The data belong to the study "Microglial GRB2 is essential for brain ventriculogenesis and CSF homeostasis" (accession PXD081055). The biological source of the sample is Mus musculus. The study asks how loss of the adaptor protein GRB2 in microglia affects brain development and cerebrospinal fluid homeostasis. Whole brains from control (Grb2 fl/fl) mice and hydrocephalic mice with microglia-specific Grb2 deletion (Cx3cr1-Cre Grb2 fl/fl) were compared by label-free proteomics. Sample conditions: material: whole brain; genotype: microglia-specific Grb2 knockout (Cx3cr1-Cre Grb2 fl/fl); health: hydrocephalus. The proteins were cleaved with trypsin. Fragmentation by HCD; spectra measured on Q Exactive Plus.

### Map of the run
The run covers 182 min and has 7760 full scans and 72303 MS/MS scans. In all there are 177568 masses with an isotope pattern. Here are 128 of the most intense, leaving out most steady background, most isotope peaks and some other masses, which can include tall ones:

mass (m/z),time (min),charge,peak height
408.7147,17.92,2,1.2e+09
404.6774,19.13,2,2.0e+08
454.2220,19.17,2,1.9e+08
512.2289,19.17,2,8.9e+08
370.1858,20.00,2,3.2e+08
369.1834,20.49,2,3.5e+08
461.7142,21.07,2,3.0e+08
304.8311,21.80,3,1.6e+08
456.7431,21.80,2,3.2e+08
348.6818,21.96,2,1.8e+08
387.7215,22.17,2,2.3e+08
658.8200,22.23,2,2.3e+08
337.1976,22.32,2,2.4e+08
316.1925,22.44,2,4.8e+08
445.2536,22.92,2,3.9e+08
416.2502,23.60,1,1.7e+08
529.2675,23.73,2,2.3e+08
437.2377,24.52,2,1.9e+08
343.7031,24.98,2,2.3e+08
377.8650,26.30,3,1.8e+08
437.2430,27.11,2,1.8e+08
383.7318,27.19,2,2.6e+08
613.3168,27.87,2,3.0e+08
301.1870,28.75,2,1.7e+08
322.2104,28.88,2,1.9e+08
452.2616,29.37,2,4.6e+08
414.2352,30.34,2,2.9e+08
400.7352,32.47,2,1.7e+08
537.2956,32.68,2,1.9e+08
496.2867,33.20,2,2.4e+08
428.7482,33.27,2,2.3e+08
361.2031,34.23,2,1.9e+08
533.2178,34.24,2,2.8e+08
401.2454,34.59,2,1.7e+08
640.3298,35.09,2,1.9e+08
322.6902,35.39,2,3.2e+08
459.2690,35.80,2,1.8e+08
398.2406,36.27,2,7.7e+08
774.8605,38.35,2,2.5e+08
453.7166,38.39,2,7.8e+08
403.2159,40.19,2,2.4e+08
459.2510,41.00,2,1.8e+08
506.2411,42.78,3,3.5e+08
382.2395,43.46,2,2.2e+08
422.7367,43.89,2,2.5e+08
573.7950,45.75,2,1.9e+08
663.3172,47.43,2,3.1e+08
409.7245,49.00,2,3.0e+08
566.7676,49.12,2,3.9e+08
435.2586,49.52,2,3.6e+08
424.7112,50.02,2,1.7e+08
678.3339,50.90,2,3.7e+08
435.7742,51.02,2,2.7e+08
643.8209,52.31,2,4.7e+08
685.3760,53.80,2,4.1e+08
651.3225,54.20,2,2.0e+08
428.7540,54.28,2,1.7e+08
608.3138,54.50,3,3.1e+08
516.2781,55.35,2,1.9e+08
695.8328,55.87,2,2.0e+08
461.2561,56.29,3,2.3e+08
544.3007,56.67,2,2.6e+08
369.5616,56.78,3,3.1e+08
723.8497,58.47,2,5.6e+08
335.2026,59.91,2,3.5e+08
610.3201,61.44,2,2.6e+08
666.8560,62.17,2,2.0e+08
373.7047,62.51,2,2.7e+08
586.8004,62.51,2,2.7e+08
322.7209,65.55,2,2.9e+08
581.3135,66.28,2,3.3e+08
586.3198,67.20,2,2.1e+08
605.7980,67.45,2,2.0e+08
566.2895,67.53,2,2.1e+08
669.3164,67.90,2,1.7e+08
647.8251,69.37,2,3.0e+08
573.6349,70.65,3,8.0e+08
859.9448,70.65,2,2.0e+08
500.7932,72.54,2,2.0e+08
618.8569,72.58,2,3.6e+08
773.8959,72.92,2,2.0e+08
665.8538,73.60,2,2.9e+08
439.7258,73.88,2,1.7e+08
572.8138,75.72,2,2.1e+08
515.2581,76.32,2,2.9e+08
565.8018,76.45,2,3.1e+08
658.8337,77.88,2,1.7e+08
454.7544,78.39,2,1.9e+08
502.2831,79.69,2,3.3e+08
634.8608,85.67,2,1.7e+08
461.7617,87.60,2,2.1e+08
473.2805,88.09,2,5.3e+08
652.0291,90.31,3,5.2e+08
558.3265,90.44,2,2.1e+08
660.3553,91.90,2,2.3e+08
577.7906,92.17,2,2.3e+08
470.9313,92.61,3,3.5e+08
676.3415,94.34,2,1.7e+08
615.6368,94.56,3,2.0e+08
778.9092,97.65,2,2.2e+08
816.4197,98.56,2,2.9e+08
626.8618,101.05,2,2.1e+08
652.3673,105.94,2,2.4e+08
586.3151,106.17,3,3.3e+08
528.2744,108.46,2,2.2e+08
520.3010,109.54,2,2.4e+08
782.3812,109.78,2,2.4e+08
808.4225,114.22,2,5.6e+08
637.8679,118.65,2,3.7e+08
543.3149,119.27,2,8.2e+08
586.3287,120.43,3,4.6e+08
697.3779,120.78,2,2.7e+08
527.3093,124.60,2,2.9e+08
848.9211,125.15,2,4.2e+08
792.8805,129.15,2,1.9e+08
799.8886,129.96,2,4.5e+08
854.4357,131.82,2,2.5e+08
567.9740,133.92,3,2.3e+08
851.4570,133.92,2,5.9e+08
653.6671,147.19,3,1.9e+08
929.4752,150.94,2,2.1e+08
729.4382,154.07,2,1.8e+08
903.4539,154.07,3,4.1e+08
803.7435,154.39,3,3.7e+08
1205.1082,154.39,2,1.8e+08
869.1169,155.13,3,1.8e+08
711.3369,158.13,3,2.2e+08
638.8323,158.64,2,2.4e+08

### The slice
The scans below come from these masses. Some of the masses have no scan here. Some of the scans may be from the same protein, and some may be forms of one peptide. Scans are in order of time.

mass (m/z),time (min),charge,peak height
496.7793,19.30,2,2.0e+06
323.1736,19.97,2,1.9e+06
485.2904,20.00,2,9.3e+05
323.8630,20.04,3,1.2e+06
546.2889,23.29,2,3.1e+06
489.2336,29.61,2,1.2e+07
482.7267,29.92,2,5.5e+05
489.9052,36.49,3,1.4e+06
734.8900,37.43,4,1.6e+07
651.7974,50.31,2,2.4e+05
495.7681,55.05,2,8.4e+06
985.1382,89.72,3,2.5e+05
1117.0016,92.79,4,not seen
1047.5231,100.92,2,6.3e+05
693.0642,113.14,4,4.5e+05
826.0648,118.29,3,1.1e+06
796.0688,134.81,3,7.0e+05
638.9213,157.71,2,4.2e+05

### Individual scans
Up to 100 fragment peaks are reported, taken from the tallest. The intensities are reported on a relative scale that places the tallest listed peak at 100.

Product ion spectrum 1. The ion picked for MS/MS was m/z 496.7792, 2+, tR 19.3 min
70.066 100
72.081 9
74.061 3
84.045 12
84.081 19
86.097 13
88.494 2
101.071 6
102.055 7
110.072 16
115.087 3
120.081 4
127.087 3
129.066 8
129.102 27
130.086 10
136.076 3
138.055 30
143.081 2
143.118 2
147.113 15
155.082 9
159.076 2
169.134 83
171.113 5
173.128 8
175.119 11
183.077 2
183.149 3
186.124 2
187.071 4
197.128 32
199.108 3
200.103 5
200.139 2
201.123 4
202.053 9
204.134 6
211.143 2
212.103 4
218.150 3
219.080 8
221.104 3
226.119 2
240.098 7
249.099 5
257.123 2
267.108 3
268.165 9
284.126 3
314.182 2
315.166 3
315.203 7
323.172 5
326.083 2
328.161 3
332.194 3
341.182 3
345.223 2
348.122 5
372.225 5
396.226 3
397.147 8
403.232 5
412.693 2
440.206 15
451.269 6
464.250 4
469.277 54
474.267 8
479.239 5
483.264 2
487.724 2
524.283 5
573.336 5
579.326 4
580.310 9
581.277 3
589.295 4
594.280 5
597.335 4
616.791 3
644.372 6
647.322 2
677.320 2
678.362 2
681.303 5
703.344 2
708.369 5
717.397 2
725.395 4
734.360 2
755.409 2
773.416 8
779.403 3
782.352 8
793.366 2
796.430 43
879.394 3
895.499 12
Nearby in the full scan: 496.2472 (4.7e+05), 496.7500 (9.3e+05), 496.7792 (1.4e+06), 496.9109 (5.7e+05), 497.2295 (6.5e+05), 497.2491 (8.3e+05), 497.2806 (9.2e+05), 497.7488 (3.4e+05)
Possible sequences:
1) PVAQQPGPAK [0.99]
From: Protein piccolo (Pclo, Q9QYX7)
Peaks accounted for: Imm-P = 70.066, a2 = 169.134, y5 = 469.277, y8 = 796.430, b2 = 197.128, y1-H2O = 129.102, Imm-K-NH3 = 84.081, y1 = 147.113, y9 = 895.499, Imm-Q-NH3 = 84.045, y1-NH3 = 130.086, Imm-V = 72.081, PG internal = 155.082, y6-NH3 = 580.310, b3 = 268.165, y3 = 315.203, Imm-Q = 101.071, y7-NH3 = 708.369, VA internal = 171.113, y4 = 372.225, PGPA internal = 323.172, AQ internal = 200.103, b5 = 524.283, y7 = 725.395, y6 = 597.335, y2-NH3 = 201.123, y2 = 218.150, AQQ internal = 328.161, PG-CO internal = 127.087, b4 = 396.226, y8-NH3 = 779.403, b7 = 678.362, QP internal = 226.119, QQ internal = 257.123, y2-H2O = 200.139, VA-CO internal = 143.118

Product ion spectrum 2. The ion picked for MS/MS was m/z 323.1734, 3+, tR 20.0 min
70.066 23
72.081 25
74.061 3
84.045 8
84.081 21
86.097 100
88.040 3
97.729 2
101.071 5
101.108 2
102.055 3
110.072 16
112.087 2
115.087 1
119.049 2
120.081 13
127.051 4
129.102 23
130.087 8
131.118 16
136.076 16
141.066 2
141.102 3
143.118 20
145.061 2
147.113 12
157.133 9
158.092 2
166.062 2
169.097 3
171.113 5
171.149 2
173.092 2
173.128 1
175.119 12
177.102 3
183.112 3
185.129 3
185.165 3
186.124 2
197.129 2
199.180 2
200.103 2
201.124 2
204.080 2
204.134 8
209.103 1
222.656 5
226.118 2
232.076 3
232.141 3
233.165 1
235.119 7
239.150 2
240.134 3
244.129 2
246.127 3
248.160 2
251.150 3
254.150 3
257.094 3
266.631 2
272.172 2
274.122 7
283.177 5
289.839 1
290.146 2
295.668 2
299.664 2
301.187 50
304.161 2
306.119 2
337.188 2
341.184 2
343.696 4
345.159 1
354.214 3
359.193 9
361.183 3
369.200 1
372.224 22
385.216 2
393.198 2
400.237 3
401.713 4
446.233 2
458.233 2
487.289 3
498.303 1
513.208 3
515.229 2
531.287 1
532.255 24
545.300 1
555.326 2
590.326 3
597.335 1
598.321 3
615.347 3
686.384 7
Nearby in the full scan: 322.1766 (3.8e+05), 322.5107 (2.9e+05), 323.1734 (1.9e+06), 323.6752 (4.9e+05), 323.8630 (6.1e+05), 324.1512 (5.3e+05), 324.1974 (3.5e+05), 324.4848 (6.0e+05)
Possible sequences: no confident match

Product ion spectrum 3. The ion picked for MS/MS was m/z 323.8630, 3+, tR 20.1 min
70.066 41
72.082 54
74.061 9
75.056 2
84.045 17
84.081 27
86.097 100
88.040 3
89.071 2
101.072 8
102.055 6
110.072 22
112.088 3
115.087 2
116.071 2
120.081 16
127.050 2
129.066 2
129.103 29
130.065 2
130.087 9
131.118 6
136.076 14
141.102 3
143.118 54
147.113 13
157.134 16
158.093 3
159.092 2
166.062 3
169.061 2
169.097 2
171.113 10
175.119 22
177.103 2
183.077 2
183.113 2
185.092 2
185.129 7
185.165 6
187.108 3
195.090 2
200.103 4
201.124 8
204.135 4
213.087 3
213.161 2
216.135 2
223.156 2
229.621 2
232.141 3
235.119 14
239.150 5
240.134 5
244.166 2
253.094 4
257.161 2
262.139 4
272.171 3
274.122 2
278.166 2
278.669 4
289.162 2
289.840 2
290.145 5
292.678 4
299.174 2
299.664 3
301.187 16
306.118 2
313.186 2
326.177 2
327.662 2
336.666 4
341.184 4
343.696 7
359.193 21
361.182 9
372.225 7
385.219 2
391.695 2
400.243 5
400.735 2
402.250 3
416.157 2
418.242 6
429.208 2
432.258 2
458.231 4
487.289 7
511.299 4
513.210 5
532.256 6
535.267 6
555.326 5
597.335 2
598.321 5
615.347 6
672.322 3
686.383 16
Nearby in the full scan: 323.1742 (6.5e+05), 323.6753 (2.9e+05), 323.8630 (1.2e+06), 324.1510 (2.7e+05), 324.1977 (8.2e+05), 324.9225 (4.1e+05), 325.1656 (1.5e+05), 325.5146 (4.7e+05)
Possible sequences:
1) AVLAQKPDK [0.99]
From: Protein piccolo (Pclo, Q9QYX7)
Peaks accounted for: Imm-L/I = 86.097, a2 = 143.118, Imm-V = 72.082, Imm-P = 70.066, y1-H2O = 129.103, Imm-K-NH3 = 84.081, y3 = 359.193, Imm-Q-NH3 = 84.045, y6 = 686.383, LA-CO internal = 157.134, y1 = 147.113, b2 = 171.113, y1++ = 74.061, y1-NH3 = 130.087, Imm-Q = 101.072, y6++ = 343.696, y4 = 487.289, LA internal = 185.129, y5 = 615.347, VL-CO internal = 185.165, y5-NH3 = 598.321, AQ internal = 200.103, y2 = 262.139, y3-H2O = 341.184, Imm-D = 88.040, y5-NH3++ = 299.664, PD internal = 213.087, y5-H2O = 597.335, y5-H2O++ = 299.174, VL internal = 213.161, PD-CO internal = 185.092, LAQ internal = 313.186, QK internal = 257.161

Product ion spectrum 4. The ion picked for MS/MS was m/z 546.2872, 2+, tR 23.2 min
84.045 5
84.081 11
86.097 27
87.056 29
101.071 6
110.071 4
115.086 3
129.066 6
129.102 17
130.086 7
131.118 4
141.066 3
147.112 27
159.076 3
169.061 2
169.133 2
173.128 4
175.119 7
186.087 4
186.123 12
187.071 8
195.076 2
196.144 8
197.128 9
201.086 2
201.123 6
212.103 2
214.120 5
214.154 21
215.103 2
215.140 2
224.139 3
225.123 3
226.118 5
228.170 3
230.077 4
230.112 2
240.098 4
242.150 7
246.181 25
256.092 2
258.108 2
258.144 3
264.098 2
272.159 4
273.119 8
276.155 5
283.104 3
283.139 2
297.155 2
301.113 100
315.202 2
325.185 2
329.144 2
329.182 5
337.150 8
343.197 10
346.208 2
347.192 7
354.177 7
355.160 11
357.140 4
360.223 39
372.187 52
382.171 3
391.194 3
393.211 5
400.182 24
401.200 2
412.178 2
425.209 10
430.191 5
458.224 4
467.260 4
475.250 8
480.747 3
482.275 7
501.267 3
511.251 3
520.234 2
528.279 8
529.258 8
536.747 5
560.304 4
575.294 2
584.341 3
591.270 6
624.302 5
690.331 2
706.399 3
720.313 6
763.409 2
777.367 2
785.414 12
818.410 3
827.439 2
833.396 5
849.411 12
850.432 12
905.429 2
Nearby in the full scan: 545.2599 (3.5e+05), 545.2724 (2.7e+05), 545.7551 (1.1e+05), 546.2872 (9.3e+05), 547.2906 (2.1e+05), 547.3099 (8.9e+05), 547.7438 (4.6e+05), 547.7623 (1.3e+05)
Possible sequences:
1) KSVSSQQAEK [0.90]
From: Protein piccolo (Pclo, Q9QYX7)
Peaks accounted for: y1 = 147.112, y1-H2O = 129.102, Imm-K-NH3 = 84.081, y4 = 475.250, y1-NH3 = 130.086, y3 = 347.192, Imm-Q = 101.071, Imm-E-H2O = 84.045, y3-H2O = 329.182, y2 = 276.155, y4-NH3 = 458.224, y2-H2O = 258.144, b3 = 315.202, y7 = 777.367

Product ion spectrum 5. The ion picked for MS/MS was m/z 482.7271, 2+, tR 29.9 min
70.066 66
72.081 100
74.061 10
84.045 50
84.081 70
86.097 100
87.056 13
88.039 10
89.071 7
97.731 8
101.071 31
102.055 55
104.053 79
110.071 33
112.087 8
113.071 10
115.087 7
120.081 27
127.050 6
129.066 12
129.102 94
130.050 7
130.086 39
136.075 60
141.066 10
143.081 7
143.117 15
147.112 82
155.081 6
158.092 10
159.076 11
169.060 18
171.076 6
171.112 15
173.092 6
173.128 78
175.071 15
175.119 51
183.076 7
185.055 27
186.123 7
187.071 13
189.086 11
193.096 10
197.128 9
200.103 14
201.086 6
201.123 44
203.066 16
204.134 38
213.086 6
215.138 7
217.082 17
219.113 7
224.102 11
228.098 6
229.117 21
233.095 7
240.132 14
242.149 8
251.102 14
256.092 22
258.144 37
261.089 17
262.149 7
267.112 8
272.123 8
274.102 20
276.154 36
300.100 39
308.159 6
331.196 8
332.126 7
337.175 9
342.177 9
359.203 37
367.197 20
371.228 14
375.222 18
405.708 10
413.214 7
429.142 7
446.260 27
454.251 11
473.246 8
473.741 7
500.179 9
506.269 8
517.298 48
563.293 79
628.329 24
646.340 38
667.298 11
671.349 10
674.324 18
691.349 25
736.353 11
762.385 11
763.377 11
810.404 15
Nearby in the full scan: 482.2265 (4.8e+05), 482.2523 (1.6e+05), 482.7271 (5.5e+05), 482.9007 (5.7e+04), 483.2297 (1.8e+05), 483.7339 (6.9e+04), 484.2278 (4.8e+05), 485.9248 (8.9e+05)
Possible sequences:
1) DSAQGFPSR [0.99]
From: Protein piccolo (Pclo, Q9QYX7)
Peaks accounted for: y5 = 563.293, Imm-P = 70.066, y1 = 175.119, Imm-Q-NH3 = 84.045, y3 = 359.203, Imm-Q = 101.071, Imm-F = 120.081, b2-H2O = 185.055, y6 = 691.349, b3-H2O = 256.092, b3 = 274.102, y6-NH3 = 674.324, b2 = 203.066, a2 = 175.071, y7 = 762.385, a1 = 88.039, y1-NH3 = 158.092, y6-H2O++ = 337.175, y3-NH3 = 342.177, Imm-R-NH3 = 112.087, y4 = 506.269, y2 = 262.149

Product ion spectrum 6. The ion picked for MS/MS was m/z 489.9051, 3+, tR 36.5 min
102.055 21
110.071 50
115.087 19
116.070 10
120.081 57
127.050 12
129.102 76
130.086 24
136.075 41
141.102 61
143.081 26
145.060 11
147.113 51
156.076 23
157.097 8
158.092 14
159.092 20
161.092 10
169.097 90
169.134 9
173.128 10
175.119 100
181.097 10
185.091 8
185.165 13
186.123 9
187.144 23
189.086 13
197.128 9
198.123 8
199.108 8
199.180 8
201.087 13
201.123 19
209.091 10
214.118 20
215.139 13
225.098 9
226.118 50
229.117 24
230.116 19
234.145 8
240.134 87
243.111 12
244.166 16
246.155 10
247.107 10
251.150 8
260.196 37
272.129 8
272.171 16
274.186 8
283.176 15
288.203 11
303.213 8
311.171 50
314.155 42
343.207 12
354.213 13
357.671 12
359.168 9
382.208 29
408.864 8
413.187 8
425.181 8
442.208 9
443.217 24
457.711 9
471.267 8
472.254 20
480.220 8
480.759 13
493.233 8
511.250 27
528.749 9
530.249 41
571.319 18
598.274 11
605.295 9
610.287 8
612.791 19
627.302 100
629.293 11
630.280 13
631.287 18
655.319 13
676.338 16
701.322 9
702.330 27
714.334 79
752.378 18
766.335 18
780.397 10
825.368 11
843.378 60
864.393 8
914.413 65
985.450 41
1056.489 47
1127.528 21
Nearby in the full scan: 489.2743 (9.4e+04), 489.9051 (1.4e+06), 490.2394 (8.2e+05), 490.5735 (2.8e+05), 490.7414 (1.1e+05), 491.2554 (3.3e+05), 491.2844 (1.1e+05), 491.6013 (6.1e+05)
Possible sequences:
1) GSVPAAAAESPSMHR [0.99]
From: Protein piccolo (Pclo, Q9QYX7)
Peaks accounted for: y1 = 175.119, y5 = 627.302, PAA internal = 240.134, y6 = 714.334, y8 = 914.413, y7 = 843.378, Imm-H = 110.071, b3-H2O = 226.118, PAAA internal = 311.171, y10 = 1056.489, y5++ = 314.155, y4 = 530.249, y9 = 985.450, PAAAA internal = 382.208, PAAAAE internal = 511.250, y3 = 443.217, y11 = 1127.528, Imm-E = 102.055, AAA internal = 214.118, y12++ = 612.791, y1-NH3 = 158.092, b2-H2O = 127.050, y6++ = 357.671, b2 = 145.060, y7-H2O = 825.368, y8++ = 457.711, y10++ = 528.749, y12+++ = 408.864, y7-H2O++ = 413.187, y9++ = 493.233

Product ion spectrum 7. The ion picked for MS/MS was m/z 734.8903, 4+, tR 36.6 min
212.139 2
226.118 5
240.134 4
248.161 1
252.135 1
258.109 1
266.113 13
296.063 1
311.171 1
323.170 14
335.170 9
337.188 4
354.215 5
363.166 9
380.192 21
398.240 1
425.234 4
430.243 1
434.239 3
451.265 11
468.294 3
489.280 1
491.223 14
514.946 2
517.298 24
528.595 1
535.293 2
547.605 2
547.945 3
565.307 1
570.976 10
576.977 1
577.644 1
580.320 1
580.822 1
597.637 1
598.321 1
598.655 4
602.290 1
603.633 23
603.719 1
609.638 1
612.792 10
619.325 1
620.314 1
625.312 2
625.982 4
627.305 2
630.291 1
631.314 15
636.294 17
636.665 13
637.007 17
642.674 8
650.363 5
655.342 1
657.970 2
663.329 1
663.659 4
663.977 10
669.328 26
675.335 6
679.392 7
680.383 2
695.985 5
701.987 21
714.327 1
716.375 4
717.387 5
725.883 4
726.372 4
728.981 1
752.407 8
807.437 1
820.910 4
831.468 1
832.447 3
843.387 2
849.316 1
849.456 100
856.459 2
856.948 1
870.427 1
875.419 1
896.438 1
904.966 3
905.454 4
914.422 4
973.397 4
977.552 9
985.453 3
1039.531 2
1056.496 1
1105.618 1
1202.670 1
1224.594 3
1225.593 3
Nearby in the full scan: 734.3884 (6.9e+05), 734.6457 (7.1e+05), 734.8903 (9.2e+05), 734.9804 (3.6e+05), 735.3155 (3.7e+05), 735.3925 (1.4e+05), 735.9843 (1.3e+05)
Possible sequences:
1) QIAAVM[Oxidation]SRAQGLPKGSVPAAAAESPSMHR as its M+2 isotope [0.55]
From: Protein piccolo (Pclo, Q9QYX7), if the peptide is right
Peaks accounted for: b17+++ = 570.976, y12++ = 612.792, y8 = 914.422, b14-NH3++ = 725.883, y12 M+1 = 1225.593, y12 = 1224.594, y9 = 985.453, y5 = 627.305, y7 = 843.387, y6 = 714.327, y10 = 1056.496

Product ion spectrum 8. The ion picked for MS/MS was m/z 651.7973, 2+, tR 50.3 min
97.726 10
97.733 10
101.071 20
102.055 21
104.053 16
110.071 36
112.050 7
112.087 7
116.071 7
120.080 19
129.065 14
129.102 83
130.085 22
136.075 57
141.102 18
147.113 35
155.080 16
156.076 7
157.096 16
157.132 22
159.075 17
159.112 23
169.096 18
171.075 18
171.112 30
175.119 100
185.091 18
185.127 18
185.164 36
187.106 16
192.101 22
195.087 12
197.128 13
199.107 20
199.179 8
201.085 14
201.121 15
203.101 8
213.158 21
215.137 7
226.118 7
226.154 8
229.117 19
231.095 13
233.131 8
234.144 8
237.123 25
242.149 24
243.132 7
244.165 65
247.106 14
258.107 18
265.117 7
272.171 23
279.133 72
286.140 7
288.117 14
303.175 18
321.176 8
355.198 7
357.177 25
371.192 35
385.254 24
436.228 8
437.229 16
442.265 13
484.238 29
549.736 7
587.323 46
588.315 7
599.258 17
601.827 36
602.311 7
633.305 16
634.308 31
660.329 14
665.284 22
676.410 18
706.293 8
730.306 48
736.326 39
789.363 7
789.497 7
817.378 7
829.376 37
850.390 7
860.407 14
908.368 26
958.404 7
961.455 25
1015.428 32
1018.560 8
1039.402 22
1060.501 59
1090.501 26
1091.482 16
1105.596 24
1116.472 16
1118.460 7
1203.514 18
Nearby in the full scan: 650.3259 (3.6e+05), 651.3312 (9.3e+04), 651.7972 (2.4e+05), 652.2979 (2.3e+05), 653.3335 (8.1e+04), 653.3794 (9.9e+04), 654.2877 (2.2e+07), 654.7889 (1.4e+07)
Possible sequences:
1) VSTGEVMDYSSK [0.99]
From: Protein piccolo (Pclo, Q9QYX7)
Peaks accounted for: y1-H2O = 129.102, Imm-Y = 136.075, y6 = 730.306, y7 = 829.376, y1 = 147.113, y9 = 1015.428, y4 = 484.238, a2 = 159.112, y1-NH3 = 130.085, Imm-E = 102.055, b2-H2O = 169.096, y11 = 1203.514, y5 = 599.258, y10 = 1116.472, Imm-M = 104.053, b2 = 187.106, y2 = 234.144, y3 = 321.176, y10-H2O++ = 549.736, y8 = 958.404

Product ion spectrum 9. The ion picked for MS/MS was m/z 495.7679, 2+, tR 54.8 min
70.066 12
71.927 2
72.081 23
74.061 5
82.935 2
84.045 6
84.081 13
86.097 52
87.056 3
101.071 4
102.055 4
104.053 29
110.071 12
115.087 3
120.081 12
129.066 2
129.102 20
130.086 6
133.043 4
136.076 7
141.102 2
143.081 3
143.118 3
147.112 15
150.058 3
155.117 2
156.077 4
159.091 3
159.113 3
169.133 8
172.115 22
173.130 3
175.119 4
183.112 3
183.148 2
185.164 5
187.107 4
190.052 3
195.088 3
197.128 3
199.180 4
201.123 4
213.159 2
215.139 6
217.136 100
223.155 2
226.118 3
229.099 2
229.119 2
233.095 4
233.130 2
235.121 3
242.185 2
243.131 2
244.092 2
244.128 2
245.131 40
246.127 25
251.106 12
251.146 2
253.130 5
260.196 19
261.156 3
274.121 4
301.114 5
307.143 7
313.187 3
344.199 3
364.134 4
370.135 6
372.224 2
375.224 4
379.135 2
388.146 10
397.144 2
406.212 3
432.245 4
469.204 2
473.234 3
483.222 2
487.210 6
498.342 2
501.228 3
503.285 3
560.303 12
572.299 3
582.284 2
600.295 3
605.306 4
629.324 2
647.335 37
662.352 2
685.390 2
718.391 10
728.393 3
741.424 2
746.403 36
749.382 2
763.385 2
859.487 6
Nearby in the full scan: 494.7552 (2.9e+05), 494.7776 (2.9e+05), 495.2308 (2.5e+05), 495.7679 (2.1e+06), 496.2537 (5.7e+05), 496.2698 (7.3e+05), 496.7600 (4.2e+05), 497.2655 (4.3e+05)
Possible sequences:
1) MLVSGAGDIK [0.99]
From: T-complex protein 1 subunit zeta (Cct6a, P80317) (or a close relative)
Peaks accounted for: a2 = 217.136, Imm-L/I = 86.097, b2 = 245.131, y7 = 647.335, y8 = 746.403, Imm-M = 104.053, Imm-V = 72.081, y1-H2O = 129.102, y2 = 260.196, y1 = 147.112, Imm-K-NH3 = 84.081, y6 = 560.303, y1-NH3 = 130.086, y9 = 859.487, LV-CO internal = 185.164, GAGD internal = 301.114, y4 = 432.245, DI-CO internal = 201.123, y3 = 375.224, GA-CO internal = 101.071, VS internal = 187.107, b3 = 344.199, VS-CO internal = 159.113, VSG-H2O internal = 226.118, y5 = 503.285, y8-H2O = 728.393, y7-H2O = 629.324, y2-H2O = 242.185, AGD internal = 244.092, LV internal = 213.159, DI internal = 229.119, GA internal = 129.066, VSG internal = 244.128

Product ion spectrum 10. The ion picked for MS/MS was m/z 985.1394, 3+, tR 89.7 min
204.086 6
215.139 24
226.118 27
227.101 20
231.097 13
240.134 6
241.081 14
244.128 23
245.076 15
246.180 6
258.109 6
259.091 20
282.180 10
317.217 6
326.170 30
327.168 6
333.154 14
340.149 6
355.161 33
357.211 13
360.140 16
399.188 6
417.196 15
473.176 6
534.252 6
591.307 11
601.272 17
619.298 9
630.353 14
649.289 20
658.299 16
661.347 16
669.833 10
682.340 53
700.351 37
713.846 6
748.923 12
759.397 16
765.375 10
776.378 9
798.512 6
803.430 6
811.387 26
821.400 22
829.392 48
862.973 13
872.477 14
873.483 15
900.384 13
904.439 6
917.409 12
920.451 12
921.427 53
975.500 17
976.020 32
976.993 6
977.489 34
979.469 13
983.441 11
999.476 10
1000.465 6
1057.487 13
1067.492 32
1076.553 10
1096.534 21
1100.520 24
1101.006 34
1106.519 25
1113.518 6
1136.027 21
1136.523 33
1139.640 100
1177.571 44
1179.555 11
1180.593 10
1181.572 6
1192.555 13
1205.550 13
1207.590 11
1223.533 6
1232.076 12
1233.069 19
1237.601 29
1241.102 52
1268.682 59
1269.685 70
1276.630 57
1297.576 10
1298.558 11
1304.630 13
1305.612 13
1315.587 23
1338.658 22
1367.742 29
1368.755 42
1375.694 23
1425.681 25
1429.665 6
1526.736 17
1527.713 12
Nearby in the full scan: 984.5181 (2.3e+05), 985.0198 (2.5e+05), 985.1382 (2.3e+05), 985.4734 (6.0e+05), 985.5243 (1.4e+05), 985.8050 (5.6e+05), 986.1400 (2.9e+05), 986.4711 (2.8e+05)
Possible sequences:
1) LTEEPLASDAANDNHVVAEGVTEESLSR [0.99]
From: Tetratricopeptide repeat protein 39C (Ttc39c, Q8VE09)
Peaks accounted for: y12 = 1276.630, y24++ = 1241.102, y11 = 1177.571, y9 = 977.489, y22++ M+1 = 1136.523, b3-H2O = 326.170, y10 = 1106.519, b2 = 215.139, y21++ = 1100.520, y13 = 1375.694, y7 = 821.400, y22++ = 1136.027, TEE internal = 360.140, ESLS internal = 417.196, y23++ = 1192.555, precursor-NH3+++ = 979.469, y25++ = 1305.612, y8 = 920.451, y24-H2O++ = 1232.076, y5 = 591.307, PLA internal = 282.180, y19++ = 999.476, DAA internal = 258.109

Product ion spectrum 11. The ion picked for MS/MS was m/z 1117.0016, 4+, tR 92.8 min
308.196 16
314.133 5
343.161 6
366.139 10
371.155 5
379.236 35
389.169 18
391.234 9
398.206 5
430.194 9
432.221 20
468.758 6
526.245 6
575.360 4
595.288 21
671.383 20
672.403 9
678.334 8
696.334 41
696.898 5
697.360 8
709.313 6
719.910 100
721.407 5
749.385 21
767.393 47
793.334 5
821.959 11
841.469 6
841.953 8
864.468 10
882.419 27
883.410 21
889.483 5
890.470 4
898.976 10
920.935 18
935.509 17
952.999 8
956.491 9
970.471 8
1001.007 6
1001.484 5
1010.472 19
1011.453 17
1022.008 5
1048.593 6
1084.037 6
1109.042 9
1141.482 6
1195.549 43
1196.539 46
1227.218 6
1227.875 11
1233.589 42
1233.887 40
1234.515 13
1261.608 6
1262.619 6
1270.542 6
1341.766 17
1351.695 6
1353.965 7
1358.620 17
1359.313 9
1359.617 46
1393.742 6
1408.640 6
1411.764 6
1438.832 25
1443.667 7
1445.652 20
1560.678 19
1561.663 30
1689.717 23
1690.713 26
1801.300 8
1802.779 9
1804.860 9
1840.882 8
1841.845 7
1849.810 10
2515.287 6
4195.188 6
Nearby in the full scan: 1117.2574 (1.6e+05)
Possible sequences: no peptide assigned

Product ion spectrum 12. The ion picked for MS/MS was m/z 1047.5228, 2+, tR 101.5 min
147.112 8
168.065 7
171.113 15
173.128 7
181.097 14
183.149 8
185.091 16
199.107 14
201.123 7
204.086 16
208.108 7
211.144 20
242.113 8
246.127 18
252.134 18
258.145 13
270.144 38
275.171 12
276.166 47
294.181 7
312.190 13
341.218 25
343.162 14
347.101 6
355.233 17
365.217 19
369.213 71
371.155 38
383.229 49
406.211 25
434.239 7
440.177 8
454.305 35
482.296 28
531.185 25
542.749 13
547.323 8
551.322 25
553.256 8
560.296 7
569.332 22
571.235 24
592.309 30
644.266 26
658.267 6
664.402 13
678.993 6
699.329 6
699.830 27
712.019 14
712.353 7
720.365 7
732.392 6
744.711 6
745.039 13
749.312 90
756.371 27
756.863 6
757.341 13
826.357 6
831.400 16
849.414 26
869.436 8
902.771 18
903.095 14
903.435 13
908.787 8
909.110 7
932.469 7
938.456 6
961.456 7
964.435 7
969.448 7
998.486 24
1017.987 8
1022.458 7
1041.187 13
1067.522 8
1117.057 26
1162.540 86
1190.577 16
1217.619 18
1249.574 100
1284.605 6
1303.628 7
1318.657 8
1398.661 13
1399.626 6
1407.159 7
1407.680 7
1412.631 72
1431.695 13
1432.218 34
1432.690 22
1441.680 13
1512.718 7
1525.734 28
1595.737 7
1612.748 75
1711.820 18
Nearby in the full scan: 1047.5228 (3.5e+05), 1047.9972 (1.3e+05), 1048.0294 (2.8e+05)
Possible sequences:
1) LPTAVSLYSPTDEQSVMQK [0.99]
From: Protein piccolo (Pclo, Q9QYX7)
Peaks accounted for: y11 = 1249.574, y10 = 1162.540, y14 = 1612.748, y12 = 1412.631, PTAV internal = 369.213, b4 = 383.229, PTA internal = 270.144, a5 = 454.305, y5 = 592.309, y13 = 1525.734, b5 = 482.296, y7 = 849.414, y3 = 406.211, b6-H2O = 551.322, PTDEQ internal = 571.235, b6 = 569.332, b2 = 211.144, b4-H2O = 365.217, PTA-H2O internal = 252.134, y15 = 1711.820, a4 = 355.233, y7-H2O = 831.400, b3 = 312.190, y2-NH3 = 258.145, b7-H2O = 664.402, y2 = 275.171, y1 = 147.112, a2 = 183.149, y8 = 964.435, b3-H2O = 294.181, y6 = 720.365, y14-NH3 = 1595.737, PTDEQS internal = 658.267

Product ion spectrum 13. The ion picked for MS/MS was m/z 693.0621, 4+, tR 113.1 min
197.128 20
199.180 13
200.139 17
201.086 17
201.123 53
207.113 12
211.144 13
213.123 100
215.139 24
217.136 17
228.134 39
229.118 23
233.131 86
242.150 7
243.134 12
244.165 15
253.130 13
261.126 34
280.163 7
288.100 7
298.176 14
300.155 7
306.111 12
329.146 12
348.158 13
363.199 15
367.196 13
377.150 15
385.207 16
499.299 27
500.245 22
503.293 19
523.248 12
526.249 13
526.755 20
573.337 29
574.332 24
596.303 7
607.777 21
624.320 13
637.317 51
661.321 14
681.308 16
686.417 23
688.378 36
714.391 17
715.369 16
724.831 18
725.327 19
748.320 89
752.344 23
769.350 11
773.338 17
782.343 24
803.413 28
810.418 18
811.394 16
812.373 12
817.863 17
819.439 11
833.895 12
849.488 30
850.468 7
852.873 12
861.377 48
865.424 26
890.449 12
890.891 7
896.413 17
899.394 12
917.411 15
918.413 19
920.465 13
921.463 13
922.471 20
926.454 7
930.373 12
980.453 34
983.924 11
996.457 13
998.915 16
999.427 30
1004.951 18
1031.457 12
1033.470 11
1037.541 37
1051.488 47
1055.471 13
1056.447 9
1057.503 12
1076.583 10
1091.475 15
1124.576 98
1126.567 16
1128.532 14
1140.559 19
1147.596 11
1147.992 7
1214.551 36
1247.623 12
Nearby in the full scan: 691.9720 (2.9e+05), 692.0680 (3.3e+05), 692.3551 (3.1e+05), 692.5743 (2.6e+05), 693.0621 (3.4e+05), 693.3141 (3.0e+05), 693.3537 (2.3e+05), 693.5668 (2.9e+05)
Possible sequences:
1) SSMASSPISSISADSFYADIDHHTSR [0.90]
From: Protein piccolo (Pclo, Q9QYX7)
Peaks accounted for: y5 = 637.317, y15++ = 861.377, y9 = 1051.488, y10 = 1214.551, y8 = 980.453, y7 = 865.424, y13++ = 782.343, y6 = 752.344, y10++ = 607.777, y12++ M+1 = 725.327, y12++ = 724.831, y18++ = 1004.951, y14++ = 817.863, y13-H2O++ = 773.338, SSPI internal = 385.207, y11++ = 681.308, y3 = 363.199, b10-H2O = 917.411, b4 = 377.150, SPI internal = 298.176, y9++ = 526.249, b3 = 306.111, y15-NH3++ = 852.873, y9-H2O = 1033.470, y21+++ = 769.350, ADI internal = 300.155, b3-H2O = 288.100, SPI-H2O internal = 280.163

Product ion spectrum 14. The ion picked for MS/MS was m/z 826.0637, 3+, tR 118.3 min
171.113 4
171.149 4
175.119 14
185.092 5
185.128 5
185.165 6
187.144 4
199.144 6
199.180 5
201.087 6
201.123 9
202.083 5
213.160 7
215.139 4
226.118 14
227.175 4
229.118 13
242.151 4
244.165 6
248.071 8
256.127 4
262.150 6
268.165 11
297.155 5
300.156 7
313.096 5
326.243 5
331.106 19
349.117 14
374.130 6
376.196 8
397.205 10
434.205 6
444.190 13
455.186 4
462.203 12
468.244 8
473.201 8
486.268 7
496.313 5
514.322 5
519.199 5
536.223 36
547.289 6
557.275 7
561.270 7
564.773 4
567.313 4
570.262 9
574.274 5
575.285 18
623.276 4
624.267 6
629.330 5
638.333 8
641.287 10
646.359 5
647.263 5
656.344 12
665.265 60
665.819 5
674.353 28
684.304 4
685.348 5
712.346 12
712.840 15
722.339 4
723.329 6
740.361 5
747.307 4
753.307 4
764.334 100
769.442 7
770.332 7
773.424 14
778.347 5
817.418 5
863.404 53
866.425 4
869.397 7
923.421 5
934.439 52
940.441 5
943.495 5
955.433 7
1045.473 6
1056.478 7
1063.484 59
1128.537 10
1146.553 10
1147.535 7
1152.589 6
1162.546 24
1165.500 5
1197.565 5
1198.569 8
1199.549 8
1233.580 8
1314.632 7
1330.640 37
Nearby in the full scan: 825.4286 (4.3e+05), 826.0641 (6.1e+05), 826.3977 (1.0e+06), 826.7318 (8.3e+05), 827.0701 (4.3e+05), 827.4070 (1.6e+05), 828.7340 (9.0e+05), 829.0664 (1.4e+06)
Possible sequences:
1) C[Carbamidomethyl]STLLVVGDNSPAVEAVVEC[Carbamidomethyl]NSR [0.99]
From: Protein NDRG3 (Ndrg3, Q9QYF9)
Peaks accounted for: y6 = 764.334, y5 = 665.265, y9 = 1063.484, y7 = 863.404, y8 = 934.439, y12 = 1330.640, y4 = 536.223, b6 = 674.353, y10 = 1162.546, b3-H2O = 331.106, b5 = 575.285, b7 = 773.424, y1 = 175.119, b3 = 349.117, b4-H2O = 444.190, VE internal = 229.118, b4 = 462.203, b6-H2O = 656.344, PAV internal = 268.165, b11 = 1146.553, b11-H2O = 1128.537, PAVE internal = 397.205, VE-CO internal = 201.123, y11 = 1233.580, PAVEA internal = 468.244, y3 = 376.196, b2 = 248.071, b13 = 1314.632, LV internal = 213.160, AVE internal = 300.156, b5-H2O = 557.275, EA internal = 201.087, y2 = 262.150, a4 = 434.205, LV-CO internal = 185.165, y9-H2O = 1045.473, GDNS internal = 374.130, VV internal = 199.144, a5 = 547.289, LL-CO internal = 199.180, NS internal = 202.083, LLV internal = 326.243, y4-NH3 = 519.199, a6 = 646.359, SP internal = 185.092, y12++ = 665.819, AV internal = 171.113, TL-CO internal = 187.144, VV-CO internal = 171.149, LL internal = 227.175, TL internal = 215.139, SPA internal = 256.127, PAVEAV internal = 567.313, y6-NH3 = 747.307

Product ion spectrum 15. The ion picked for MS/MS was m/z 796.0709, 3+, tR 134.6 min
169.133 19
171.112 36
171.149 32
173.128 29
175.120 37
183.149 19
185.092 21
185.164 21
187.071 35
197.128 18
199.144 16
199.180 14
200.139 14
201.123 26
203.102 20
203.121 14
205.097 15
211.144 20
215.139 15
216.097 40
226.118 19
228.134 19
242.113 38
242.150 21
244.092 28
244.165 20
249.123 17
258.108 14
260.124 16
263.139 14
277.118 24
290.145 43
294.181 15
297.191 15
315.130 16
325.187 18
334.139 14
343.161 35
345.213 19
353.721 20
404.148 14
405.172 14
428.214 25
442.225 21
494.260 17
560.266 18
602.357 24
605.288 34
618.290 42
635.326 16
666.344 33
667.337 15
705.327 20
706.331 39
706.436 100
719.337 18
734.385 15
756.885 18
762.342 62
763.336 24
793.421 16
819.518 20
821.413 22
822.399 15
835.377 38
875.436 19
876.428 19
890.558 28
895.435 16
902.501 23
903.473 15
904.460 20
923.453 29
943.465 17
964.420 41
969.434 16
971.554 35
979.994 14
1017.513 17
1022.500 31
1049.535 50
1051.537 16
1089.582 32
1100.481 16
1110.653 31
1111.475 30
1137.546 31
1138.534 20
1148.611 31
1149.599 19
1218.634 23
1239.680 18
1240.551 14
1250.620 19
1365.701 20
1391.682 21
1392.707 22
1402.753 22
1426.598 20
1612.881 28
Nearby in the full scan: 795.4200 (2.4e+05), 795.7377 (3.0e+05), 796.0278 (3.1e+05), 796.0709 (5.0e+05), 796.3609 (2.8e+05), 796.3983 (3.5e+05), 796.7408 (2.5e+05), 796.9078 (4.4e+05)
Possible sequences:
1) LGEQLGFEFFETSAKDNINVK [0.90]
From: Ras-related protein Rab-3C (Rab3c, P62823)
Peaks accounted for: b2 = 171.112, y10 = 1089.582, y16++ = 923.453, b4 = 428.214, y11 = 1218.634, y14++ = 821.413, y12 = 1365.701, y13++ = 756.885, y5++ = 294.181, y17++ = 979.994

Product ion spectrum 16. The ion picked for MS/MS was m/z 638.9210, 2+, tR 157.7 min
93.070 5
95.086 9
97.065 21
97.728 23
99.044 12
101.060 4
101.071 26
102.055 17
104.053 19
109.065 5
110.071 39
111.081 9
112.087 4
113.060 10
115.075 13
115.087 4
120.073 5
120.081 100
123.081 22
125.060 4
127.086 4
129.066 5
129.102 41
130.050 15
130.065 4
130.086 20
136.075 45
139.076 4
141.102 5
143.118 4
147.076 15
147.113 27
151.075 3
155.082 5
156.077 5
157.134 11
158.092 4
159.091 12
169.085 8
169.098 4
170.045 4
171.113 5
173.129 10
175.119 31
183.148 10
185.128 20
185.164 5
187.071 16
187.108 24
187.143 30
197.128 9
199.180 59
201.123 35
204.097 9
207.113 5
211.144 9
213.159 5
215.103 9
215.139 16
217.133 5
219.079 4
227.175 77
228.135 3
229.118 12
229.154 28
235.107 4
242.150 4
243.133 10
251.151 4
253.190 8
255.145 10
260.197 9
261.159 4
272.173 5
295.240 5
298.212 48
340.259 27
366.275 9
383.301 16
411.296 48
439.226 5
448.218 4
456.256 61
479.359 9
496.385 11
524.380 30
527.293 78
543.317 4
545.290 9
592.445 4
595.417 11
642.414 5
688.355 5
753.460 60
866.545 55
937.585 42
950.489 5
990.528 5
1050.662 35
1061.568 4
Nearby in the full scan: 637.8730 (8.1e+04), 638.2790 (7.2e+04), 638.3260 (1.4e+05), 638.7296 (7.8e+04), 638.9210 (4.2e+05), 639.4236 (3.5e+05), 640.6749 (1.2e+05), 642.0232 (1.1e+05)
Possible sequences:
1) LLLALLLAPSPR [0.99]
From: Proline-, glutamic acid- and leucine-rich protein 1 (Pelp1, Q9DBD5)
Peaks accounted for: y5 = 527.293, b2 = 227.175, y4 = 456.256, y7 = 753.460, a2 = 199.180, y8 = 866.545, LLA internal = 298.212, b4 = 411.296, y9 = 937.585, y10 = 1050.662, y1 = 175.119, b5 = 524.380, b3 = 340.259, a4 = 383.301, a5 = 496.385, y2-NH3 = 255.145, y4-NH3 = 439.226, y2 = 272.173, y1-NH3 = 158.092, Imm-R-NH3 = 112.087

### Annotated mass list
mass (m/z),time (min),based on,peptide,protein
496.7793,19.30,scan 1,PVAQQPGPAK,Pclo
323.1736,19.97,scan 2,unknown,-
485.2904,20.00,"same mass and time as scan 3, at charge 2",AVLAQKPDK,Pclo
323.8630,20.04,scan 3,AVLAQKPDK,Pclo
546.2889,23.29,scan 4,KSVSSQQAEK,Pclo
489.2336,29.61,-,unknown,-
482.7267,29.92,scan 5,DSAQGFPSR,Pclo
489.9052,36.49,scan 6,GSVPAAAAESPSMHR,Pclo
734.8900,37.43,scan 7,QIAAVM[Oxidation]SRAQGLPKGSVPAAAAESPSMHR as its M+2 isotope (uncertain),"Pclo, if the peptide is right"
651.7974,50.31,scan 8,VSTGEVMDYSSK,Pclo
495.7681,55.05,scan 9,MLVSGAGDIK,Cct6a (or a close relative)
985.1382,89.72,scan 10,LTEEPLASDAANDNHVVAEGVTEESLSR,Ttc39c
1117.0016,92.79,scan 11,unknown,-
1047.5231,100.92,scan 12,LPTAVSLYSPTDEQSVMQK,Pclo
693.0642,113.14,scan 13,SSMASSPISSISADSFYADIDHHTSR,Pclo
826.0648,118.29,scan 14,C[Carbamidomethyl]STLLVVGDNSPAVEAVVEC[Carbamidomethyl]NSR,Ndrg3
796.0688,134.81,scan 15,LGEQLGFEFFETSAKDNINVK,Rab3c
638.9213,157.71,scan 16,LLLALLLAPSPR,Pelp1

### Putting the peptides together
- Scans 1, 3, 4, 5, 6, 8, 12 and 13: 8 peptides of Protein piccolo (Pclo, Q9QYX7). These scans cover residues 66-80, 234-243, 269-278, 981-989, 1417-1425, 1821-1839, 2959-2970 and 3947-3972 of its 5068 residues. Scan 7 may belong here too.